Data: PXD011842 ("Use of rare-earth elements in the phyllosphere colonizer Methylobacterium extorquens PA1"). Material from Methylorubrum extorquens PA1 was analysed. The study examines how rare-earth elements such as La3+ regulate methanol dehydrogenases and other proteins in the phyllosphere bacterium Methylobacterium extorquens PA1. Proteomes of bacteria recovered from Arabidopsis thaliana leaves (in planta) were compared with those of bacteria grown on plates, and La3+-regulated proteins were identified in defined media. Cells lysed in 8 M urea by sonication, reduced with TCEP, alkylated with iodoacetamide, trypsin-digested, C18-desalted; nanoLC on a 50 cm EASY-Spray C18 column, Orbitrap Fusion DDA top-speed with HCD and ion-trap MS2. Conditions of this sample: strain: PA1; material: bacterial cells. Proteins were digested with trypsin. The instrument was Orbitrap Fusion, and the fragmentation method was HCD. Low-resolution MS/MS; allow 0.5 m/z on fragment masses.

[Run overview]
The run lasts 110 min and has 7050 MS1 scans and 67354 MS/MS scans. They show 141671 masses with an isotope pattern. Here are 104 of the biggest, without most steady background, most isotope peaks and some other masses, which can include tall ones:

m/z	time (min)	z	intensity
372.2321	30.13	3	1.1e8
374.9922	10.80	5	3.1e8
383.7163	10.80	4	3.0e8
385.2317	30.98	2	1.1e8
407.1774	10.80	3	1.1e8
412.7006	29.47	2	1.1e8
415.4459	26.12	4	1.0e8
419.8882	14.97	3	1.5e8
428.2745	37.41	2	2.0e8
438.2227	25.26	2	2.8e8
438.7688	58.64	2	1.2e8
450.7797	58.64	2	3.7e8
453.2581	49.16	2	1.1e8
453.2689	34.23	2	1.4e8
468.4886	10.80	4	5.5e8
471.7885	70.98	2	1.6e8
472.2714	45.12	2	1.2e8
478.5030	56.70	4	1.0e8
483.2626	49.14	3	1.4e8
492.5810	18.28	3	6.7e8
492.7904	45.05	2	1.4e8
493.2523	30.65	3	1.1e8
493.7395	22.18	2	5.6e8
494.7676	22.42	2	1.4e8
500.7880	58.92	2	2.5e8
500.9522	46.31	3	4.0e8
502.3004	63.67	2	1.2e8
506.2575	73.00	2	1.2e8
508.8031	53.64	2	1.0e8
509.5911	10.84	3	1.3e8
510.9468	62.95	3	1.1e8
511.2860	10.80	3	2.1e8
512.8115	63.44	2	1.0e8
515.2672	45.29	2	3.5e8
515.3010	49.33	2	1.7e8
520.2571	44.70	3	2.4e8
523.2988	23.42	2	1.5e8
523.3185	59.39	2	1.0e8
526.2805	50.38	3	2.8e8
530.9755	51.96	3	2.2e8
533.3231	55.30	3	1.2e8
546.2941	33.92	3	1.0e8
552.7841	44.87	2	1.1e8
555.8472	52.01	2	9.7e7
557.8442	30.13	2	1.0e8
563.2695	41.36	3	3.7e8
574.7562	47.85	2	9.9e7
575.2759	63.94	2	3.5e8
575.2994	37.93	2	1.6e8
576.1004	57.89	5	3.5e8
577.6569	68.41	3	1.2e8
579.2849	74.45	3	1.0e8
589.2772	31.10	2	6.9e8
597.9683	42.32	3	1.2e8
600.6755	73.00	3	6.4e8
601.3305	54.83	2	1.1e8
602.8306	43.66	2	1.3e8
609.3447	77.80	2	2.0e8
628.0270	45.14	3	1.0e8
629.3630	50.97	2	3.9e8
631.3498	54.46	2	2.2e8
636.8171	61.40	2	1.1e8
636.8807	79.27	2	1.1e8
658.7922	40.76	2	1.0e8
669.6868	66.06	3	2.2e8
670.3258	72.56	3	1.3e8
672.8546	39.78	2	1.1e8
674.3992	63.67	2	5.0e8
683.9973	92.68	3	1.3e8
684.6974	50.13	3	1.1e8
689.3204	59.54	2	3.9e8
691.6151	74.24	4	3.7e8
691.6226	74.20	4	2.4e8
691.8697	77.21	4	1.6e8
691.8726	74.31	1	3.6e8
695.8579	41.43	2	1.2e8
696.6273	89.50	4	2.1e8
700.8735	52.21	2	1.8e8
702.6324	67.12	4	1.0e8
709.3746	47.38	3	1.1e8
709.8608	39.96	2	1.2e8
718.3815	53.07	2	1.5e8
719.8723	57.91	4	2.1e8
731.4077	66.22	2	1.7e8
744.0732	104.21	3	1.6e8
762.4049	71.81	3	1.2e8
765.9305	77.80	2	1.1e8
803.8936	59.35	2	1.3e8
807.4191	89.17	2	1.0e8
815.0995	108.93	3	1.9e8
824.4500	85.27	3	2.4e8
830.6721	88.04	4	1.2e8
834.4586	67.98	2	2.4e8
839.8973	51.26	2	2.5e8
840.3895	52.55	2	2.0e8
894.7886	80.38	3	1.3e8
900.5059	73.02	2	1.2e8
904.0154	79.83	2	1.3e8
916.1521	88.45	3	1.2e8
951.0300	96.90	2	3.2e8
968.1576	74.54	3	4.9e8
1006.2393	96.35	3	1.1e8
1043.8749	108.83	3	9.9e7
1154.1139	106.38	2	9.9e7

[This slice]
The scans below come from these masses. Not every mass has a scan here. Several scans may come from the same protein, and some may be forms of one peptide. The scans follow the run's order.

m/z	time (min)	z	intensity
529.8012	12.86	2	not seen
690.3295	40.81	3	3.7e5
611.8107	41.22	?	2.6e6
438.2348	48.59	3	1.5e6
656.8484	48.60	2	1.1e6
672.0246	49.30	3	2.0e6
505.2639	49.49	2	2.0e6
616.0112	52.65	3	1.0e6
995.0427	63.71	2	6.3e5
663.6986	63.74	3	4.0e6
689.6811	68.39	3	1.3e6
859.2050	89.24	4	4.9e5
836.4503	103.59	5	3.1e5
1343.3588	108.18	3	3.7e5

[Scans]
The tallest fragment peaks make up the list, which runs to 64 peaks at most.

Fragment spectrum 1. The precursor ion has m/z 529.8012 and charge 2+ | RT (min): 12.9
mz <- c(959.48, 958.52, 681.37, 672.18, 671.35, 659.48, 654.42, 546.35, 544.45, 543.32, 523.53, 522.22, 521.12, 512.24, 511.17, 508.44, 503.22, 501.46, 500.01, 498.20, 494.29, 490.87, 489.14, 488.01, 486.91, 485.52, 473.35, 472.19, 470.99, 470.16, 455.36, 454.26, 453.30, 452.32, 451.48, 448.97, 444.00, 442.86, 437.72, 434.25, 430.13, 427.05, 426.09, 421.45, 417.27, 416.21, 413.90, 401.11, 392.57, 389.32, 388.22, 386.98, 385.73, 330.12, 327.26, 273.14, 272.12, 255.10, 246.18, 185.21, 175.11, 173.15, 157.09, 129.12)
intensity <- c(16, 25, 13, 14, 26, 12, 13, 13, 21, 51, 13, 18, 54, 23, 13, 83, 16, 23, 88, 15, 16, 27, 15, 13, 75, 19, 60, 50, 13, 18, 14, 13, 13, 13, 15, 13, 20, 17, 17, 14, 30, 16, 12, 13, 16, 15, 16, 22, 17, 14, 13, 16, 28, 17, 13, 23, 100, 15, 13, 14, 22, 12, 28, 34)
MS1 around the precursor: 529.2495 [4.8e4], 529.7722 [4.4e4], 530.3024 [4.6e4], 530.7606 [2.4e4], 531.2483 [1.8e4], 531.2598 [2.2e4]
Assignment: RTELEALAR 95%
Fragment annotation: 175.11 (y1), 246.18 (y2), 430.13 (y4), 401.11 (y7++), 386.98 (b3), 500.01 (b4), 157.09 (y1-H2O), 129.12 (a1), 521.12 (precursor-H2O++)

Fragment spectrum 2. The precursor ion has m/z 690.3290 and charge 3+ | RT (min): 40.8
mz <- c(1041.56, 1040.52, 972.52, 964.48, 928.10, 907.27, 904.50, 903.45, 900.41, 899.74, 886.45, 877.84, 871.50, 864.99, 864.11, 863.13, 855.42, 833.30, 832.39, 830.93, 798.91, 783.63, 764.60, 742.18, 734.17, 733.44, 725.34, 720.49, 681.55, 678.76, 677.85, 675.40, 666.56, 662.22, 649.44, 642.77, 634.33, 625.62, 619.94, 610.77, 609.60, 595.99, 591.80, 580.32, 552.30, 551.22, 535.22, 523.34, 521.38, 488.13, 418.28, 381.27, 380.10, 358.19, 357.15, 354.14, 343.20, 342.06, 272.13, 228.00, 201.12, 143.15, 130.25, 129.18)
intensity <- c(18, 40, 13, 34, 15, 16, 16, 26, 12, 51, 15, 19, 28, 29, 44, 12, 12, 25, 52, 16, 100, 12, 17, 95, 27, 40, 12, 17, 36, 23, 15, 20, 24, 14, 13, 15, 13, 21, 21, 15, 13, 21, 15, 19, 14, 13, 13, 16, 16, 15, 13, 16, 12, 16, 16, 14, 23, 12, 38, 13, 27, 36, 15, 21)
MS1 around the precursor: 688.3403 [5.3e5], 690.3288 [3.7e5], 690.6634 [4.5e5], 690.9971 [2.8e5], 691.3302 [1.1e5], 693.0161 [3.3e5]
Assignment: AAEAMIQATAAHAPSDDAATR 99%
Fragment annotation: 418.28 (y4), 832.39 (y8), 903.45 (y9), 1040.52 (y10), 591.80 (y12++), 677.85 (y14++), 742.18 (y15++), 864.11 (y17++), 899.74 (y18++), 143.15 (b2), 272.13 (b3), 343.20 (b4), 886.45 (y9-NH3), 833.30 (y8 isotope), 904.50 (y9 isotope), 1041.56 (y10 isotope)

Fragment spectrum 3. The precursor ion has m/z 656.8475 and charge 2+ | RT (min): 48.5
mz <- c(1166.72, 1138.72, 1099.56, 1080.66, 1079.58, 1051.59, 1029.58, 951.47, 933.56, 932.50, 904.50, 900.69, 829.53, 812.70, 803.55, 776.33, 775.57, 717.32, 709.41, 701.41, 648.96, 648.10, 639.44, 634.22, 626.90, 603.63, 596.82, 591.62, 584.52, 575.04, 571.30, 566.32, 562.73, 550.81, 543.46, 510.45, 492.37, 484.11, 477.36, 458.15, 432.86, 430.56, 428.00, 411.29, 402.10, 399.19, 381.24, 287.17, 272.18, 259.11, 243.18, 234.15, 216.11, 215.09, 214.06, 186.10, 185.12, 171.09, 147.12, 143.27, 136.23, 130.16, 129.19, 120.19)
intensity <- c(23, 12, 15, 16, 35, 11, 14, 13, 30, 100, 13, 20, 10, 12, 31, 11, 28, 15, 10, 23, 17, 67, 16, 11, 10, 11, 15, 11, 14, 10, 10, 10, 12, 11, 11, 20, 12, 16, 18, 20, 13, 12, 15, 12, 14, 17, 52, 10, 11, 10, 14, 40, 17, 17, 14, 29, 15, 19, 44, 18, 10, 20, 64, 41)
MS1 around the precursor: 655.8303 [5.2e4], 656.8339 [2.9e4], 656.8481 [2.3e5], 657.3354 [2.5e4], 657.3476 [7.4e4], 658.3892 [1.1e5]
Assignment: FRELGSLEFSK 99%
Fragment annotation: 147.12 (y1), 234.15 (y2), 381.24 (y3), 803.55 (b7), 932.50 (b8), 1079.58 (b9), 1166.72 (b10), 129.19 (y1-H2O), 287.17 (b2-NH3), 904.50 (a8), 1051.59 (a9), 648.10 (precursor-H2O++), 933.56 (b8 isotope), 1080.66 (b9 isotope)

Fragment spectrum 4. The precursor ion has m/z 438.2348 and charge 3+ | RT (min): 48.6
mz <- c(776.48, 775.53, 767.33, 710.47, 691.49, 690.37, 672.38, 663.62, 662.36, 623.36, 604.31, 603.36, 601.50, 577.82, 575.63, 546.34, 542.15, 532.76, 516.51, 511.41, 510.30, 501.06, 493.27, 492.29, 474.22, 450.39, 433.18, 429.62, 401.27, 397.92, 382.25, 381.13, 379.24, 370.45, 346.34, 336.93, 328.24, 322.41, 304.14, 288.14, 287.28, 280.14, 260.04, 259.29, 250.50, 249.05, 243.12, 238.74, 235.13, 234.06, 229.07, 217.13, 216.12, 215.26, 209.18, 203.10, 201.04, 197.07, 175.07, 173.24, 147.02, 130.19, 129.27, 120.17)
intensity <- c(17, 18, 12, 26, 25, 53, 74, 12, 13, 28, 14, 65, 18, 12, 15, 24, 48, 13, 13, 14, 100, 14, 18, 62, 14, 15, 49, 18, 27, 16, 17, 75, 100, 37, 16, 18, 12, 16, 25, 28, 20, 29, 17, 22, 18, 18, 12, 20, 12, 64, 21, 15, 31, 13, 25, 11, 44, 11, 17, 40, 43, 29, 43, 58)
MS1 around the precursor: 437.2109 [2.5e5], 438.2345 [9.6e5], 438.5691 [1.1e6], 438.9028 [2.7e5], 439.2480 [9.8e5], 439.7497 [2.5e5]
The same neutral mass as scan 3, at another charge and at about the same time. Shared peaks include that scan's y1, y2 and y3.
Assignment: FRELGSLEFSK 99%
Fragment annotation: 147.02 (y1), 234.06 (y2), 381.13 (y3), 510.30 (y4), 623.36 (y5), 710.47 (y6), 767.33 (y7), 304.14 (b2), 433.18 (b3), 546.34 (b4), 603.36 (b5), 690.37 (b6), 120.17 (immonium F), 382.25 (y3 isotope), 511.41 (y4 isotope), 604.31 (b5 isotope), 691.49 (b6 isotope)

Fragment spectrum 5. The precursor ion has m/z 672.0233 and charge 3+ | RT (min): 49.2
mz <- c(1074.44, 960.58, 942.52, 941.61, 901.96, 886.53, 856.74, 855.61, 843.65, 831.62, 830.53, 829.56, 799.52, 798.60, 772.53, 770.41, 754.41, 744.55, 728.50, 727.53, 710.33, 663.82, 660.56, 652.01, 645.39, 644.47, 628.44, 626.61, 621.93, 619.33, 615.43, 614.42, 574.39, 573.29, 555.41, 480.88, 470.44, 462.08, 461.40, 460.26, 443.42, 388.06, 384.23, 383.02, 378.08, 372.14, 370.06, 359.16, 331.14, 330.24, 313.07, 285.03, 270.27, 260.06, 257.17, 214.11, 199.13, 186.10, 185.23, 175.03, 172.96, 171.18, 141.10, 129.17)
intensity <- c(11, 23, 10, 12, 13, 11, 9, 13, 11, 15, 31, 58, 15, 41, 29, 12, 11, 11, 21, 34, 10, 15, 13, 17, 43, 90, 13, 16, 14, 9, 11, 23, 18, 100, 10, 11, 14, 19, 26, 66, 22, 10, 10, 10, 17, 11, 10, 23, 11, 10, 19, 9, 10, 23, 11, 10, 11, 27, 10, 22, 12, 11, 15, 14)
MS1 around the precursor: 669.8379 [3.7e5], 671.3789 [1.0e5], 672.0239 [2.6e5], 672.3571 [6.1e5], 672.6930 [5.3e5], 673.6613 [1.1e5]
Assignment: unassigned

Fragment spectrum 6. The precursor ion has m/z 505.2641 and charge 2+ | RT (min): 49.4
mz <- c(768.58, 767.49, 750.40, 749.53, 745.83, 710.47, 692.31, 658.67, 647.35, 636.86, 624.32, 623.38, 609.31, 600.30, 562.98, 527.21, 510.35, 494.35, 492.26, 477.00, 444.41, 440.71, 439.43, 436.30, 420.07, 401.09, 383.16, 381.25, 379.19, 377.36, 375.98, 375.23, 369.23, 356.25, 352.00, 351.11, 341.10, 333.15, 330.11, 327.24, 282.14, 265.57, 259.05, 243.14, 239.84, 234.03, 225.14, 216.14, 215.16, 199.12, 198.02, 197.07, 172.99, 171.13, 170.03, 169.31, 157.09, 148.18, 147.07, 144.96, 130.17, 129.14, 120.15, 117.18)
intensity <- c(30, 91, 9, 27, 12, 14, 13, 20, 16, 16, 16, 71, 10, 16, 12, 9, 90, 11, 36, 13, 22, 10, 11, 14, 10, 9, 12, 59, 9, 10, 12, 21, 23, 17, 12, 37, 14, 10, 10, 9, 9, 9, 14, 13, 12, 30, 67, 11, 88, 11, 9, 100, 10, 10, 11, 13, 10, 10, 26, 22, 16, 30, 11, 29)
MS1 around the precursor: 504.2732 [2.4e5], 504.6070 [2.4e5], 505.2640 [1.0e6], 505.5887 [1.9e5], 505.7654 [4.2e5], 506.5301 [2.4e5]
Compared with scan 3, this peptide measures about 303.17 Da lighter. The peaks in common include that scan's y1, y2 and y3.
Assignment: ELGSLEFSK 99%
Fragment annotation: 147.07 (y1), 234.03 (y2), 381.25 (y3), 510.35 (y4), 623.38 (y5), 710.47 (y6), 767.49 (y7), 243.14 (b2), 129.14 (y1-H2O), 225.14 (b2-H2O), 282.14 (b3-H2O), 369.23 (b4-H2O), 215.16 (a2), 120.15 (immonium F), 624.32 (y5 isotope), 768.58 (y7 isotope)

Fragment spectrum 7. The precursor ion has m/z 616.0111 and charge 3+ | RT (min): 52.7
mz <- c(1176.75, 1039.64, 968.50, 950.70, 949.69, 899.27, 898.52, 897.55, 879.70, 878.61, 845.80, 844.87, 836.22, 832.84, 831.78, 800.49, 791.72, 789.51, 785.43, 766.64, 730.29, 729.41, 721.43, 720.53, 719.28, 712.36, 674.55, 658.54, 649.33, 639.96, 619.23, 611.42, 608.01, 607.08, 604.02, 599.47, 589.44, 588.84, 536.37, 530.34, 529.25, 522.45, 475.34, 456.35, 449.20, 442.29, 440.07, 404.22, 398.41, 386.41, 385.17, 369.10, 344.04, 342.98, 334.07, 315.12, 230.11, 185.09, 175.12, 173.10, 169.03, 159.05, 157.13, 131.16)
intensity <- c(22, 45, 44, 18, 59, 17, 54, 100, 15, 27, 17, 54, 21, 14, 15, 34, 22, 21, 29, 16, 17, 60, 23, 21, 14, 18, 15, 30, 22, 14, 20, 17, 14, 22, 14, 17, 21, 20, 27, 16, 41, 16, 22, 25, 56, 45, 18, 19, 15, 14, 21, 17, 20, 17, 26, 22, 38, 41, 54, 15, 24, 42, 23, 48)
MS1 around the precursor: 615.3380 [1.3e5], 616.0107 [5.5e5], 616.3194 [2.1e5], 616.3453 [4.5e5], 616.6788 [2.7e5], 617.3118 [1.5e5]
Assignment: SAALLLTHAAPAAESGPIR 99%
Fragment annotation: 175.12 (y1), 385.17 (y3), 442.29 (y4), 529.25 (y5), 658.54 (y6), 729.41 (y7), 800.49 (y8), 897.55 (y9), 449.20 (y9++), 968.50 (y10), 1039.64 (y11), 1176.75 (y12), 588.84 (y12++), 844.87 (y17++), 159.05 (b2), 230.11 (b3), 456.35 (b5), 404.22 (b8++), 878.61 (b9), 440.07 (b9++), 949.69 (b10), 475.34 (b10++), 157.13 (y1-H2O), 712.36 (y7-NH3), 789.51 (b8-H2O), 131.16 (a2), 530.34 (y5 isotope), 730.29 (y7 isotope), 879.70 (b9 isotope), 898.52 (y9 isotope), 950.70 (b10 isotope)

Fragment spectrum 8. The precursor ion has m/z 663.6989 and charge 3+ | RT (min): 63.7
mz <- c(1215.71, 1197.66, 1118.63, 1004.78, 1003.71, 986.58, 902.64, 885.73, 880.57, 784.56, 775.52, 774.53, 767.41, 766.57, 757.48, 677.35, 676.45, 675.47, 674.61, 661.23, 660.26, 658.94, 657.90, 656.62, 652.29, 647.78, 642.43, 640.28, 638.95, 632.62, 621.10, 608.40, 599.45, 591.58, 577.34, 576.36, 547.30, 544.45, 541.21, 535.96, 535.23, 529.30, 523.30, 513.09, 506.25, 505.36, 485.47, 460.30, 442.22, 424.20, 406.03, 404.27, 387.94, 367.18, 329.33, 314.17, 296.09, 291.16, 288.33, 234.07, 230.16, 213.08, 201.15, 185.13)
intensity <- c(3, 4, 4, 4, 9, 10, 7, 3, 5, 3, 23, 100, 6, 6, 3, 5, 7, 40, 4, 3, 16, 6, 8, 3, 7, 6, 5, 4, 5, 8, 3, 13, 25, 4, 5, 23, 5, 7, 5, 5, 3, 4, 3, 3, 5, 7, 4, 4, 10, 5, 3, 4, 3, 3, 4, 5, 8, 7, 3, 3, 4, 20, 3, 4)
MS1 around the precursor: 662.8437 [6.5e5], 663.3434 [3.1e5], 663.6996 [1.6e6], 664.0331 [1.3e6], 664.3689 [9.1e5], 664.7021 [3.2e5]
Assignment: RFGVSLNPDTQVVATLGSK 99%
Fragment annotation: 291.16 (y3), 404.27 (y4), 505.36 (y5), 576.36 (y6), 675.47 (y7), 902.64 (y9), 1003.71 (y10), 1118.63 (y11), 460.30 (b4), 547.30 (b5), 660.26 (b6), 986.58 (b9), 544.45 (b10++), 442.22 (b4-H2O), 529.30 (b5-H2O), 642.43 (b6-H2O), 599.45 (b11-H2O++ or y12-H2O++), 608.40 (y12++ or b11++), 774.53 (y8 or b7), 577.34 (y6 isotope), 661.23 (b6 isotope), 676.45 (y7 isotope), 1004.78 (y10 isotope)

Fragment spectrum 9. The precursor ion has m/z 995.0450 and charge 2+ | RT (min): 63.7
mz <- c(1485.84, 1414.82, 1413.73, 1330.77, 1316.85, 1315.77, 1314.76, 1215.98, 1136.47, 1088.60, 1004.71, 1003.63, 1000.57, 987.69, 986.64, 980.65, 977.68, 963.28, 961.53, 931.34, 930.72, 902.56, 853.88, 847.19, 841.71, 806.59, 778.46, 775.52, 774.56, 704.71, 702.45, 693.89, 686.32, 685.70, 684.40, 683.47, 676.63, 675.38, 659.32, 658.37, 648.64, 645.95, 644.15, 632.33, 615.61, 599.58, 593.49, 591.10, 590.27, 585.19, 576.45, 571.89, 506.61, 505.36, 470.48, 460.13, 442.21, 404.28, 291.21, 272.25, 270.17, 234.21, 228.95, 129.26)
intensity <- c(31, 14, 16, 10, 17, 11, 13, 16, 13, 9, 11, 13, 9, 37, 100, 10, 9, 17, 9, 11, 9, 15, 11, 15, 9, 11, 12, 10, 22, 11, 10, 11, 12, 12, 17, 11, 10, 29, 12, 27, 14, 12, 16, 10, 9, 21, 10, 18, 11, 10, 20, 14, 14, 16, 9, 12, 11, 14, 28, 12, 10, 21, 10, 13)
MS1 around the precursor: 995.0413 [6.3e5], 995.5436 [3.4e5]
The same neutral mass as scan 8, in a different charge state and at about the same time. Shared peaks include scan 8's b4, y3, y4, y5, y6, y7, y9 and y10.
Assignment: RFGVSLNPDTQVVATLGSK 99%
Fragment annotation: 234.21 (y2), 291.21 (y3), 404.28 (y4), 505.36 (y5), 576.45 (y6), 675.38 (y7), 902.56 (y9), 1003.63 (y10), 460.13 (b4), 1314.76 (b12), 1413.73 (b13), 442.21 (b4-H2O), 632.33 (a6), 129.26 (a1 or y1-H2O), 774.56 (y8 or b7), 1004.71 (y10 isotope), 1315.77 (b12 isotope), 1414.82 (b13 isotope)

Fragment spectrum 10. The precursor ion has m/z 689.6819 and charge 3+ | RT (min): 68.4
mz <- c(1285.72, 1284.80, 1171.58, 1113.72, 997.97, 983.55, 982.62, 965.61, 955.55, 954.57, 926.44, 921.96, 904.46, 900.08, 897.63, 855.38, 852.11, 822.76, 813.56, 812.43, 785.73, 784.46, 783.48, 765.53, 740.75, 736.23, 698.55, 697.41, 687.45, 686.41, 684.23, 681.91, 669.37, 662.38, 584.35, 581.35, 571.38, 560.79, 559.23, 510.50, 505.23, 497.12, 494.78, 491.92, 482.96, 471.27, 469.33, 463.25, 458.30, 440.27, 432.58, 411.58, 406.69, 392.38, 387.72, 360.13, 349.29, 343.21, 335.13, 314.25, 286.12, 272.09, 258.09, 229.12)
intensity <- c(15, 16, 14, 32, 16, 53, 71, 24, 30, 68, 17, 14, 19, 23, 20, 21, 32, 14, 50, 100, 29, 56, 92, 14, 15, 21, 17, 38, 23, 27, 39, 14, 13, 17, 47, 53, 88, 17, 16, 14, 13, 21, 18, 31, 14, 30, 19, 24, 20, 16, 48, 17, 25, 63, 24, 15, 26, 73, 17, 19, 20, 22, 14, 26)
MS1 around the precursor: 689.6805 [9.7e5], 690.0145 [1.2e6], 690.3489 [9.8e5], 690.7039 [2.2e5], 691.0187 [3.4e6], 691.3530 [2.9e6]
Assignment: ARGADIIDLGMGNPDLDAPR 99%
Fragment annotation: 272.09 (y2), 343.21 (y3), 458.30 (y4), 571.38 (y5), 686.41 (y6), 783.48 (y7), 392.38 (y7++), 954.57 (y9), 471.27 (b5), 584.35 (b6), 697.41 (b7), 349.29 (b7++), 812.43 (b8), 406.69 (b8++), 463.25 (b9++), 982.62 (b10), 491.92 (b10++), 1113.72 (b11), 1284.80 (b13), 440.27 (y4-H2O), 765.53 (y7-H2O), 965.61 (b10-NH3), 482.96 (b10-H2O++), 669.37 (y6-NH3 or a7), 897.63 (y8 or a9), 698.55 (b7 isotope), 784.46 (y7 isotope), 813.56 (b8 isotope), 955.55 (y9 isotope), 983.55 (b10 isotope), 1285.72 (b13 isotope)

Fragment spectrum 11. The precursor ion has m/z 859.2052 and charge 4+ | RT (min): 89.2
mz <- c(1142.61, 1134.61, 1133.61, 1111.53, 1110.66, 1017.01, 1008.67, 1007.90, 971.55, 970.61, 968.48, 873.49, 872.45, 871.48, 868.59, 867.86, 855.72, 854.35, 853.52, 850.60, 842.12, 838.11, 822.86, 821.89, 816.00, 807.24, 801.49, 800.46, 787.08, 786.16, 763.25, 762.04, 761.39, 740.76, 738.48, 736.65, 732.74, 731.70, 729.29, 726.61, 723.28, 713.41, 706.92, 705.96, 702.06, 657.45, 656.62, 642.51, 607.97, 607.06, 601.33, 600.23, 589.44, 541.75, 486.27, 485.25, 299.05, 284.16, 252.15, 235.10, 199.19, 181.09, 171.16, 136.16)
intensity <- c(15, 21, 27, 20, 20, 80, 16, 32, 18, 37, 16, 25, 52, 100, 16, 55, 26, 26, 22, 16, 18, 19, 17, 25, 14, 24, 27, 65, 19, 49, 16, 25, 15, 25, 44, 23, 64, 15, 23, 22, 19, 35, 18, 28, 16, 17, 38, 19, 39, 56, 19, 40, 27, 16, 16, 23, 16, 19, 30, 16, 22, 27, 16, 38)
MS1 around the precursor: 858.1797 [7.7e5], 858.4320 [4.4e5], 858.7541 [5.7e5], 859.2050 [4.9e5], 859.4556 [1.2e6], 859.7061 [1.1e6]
Assignment: AVVHSIPKPVALVVC[+57.0215]YPSNPTAYVASLDFYR 99%
Fragment annotation: 485.25 (y3), 600.23 (y4), 713.41 (y5), 800.46 (y6), 871.48 (y7), 970.61 (y8), 1133.61 (y9), 702.06 (y12++), 1111.53 (y19++), 171.16 (b2), 607.06 (b12++), 656.62 (b13++), 705.96 (b14++), 786.16 (b15++), 867.86 (b16++), 1017.01 (b19++), 842.12 (y15-H2O++), 589.44 (b6-H2O), 136.16 (immonium Y), 601.33 (y4 isotope), 801.49 (y6 isotope), 872.45 (y7 isotope), 971.55 (y8 isotope), 1134.61 (y9 isotope)

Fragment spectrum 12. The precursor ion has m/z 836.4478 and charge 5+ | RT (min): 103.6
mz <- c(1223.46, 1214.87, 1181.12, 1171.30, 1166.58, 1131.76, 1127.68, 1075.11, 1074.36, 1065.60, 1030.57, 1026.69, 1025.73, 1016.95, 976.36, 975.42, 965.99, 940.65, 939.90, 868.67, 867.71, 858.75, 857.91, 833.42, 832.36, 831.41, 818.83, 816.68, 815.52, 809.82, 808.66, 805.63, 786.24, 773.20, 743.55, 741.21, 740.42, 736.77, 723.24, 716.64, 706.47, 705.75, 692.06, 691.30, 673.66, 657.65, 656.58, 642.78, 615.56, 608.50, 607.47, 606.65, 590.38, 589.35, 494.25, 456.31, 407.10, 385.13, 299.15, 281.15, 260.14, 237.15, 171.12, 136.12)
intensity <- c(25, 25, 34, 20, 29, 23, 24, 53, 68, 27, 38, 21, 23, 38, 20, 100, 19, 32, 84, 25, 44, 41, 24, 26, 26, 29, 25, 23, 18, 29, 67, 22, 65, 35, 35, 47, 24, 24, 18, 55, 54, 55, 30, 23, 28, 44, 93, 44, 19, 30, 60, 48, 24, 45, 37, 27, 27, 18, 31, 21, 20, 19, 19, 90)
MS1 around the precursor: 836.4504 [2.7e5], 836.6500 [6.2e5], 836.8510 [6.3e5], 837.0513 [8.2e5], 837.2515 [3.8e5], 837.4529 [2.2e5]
Compared with scan 11, this peptide measures about 744.41 Da heavier. Shared peaks include that scan's b2, b13++, b15++, b16++ and b19++. Moved by the same mass, divided by the ion's charge: scan 11's y12++ to 1074.36 (y19++ here).
Assignment: AVVHSIPKPVALVVC[+57.0215]YPSNPTAYVASLDFYRDLVAFAK 99%
Fragment annotation: 615.56 (y10++), 773.20 (y13++), 808.66 (y14++), 857.91 (y15++), 1025.73 (y18++), 1074.36 (y19++), 716.64 (y19+++), 171.12 (b2), 407.10 (b4), 494.25 (b5), 607.47 (b6), 656.58 (b13++), 786.24 (b15++), 867.71 (b16++), 1016.95 (b19++), 589.35 (b6-H2O), 815.52 (b8-NH3), 136.12 (immonium Y), 608.50 (b6 isotope)

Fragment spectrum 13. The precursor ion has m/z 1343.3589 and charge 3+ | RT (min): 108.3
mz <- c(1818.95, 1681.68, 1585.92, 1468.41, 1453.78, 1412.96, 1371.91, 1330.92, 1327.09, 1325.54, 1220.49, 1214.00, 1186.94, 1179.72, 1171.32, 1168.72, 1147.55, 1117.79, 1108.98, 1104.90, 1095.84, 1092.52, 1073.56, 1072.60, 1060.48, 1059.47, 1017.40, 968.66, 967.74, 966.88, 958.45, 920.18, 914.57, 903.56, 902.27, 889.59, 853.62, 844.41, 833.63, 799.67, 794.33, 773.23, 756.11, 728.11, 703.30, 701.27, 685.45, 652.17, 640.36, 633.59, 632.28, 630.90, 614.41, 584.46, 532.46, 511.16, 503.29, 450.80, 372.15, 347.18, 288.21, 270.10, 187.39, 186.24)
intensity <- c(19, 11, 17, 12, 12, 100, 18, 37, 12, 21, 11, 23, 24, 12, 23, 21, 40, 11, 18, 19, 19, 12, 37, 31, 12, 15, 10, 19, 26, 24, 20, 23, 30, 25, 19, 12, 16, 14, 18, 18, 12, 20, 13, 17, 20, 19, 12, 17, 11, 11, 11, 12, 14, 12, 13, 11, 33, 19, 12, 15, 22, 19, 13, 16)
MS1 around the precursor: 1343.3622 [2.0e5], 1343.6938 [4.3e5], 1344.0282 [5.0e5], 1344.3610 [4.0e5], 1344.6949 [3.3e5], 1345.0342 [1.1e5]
Assignment: EGFANMAQAITAPGDVVLVPNPSYPIHAFGFLMAGGVIR 60%
Fragment annotation: 288.21 (y2), 703.30 (y7), 584.46 (y11++), 1585.92 (y15), 966.88 (y18++), 1072.60 (y20++), 920.18 (b9), 1327.09 (b26++), 270.10 (y2-H2O), 1818.95 (y17-NH3), 632.28 (b6-H2O), 902.27 (b9-H2O)

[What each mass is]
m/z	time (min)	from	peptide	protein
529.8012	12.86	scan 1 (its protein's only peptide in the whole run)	RTELEALAR	Helix-turn-helix domain-containing protein (A0AAX3WQM8) (rests on one peptide)
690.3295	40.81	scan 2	AAEAMIQATAAHAPSDDAATR	N-methyl-D-aspartate receptor NMDAR2C subunit (A0A1S1NX85)
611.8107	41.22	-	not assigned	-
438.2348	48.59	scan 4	FRELGSLEFSK	Aminotransferase (A0A1S1P5F4)
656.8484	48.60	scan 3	FRELGSLEFSK	Aminotransferase (A0A1S1P5F4)
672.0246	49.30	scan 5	not assigned	-
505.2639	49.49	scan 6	ELGSLEFSK	Aminotransferase (A0A1S1P5F4)
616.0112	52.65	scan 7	SAALLLTHAAPAAESGPIR	N-methyl-D-aspartate receptor NMDAR2C subunit (A0A1S1NX85)
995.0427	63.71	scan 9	RFGVSLNPDTQVVATLGSK	Aminotransferase (A0A1S1P5F4)
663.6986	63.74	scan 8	RFGVSLNPDTQVVATLGSK	Aminotransferase (A0A1S1P5F4)
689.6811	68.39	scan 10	ARGADIIDLGMGNPDLDAPR	Aminotransferase (A0A1S1P5F4)
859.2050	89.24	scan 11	AVVHSIPKPVALVVC[+57.0215]YPSNPTAYVASLDFYR	Aminotransferase (A0A1S1P5F4)
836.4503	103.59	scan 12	AVVHSIPKPVALVVC[+57.0215]YPSNPTAYVASLDFYRDLVAFAK	Aminotransferase (A0A1S1P5F4)
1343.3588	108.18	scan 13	EGFANMAQAITAPGDVVLVPNPSYPIHAFGFLMAGGVIR (uncertain)	Aminotransferase (A0A1S1P5F4), if the peptide is right

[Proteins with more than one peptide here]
- Scans 2 and 7: 2 peptides of N-methyl-D-aspartate receptor NMDAR2C subunit (BK022_20010, A0A1S1NX85, Methylorubrum extorquens). These scans cover residues 92-131 of its 218 residues.
- Scans 3, 4, 6, 8, 9, 10, 11 and 12: 6 peptides of Aminotransferase (BK022_11940, A0A1S1P5F4, Methylorubrum extorquens). These scans cover residues 27-46, 84-102, 158-195 and 333-343 of its 406 residues. Scan 13 may belong here too.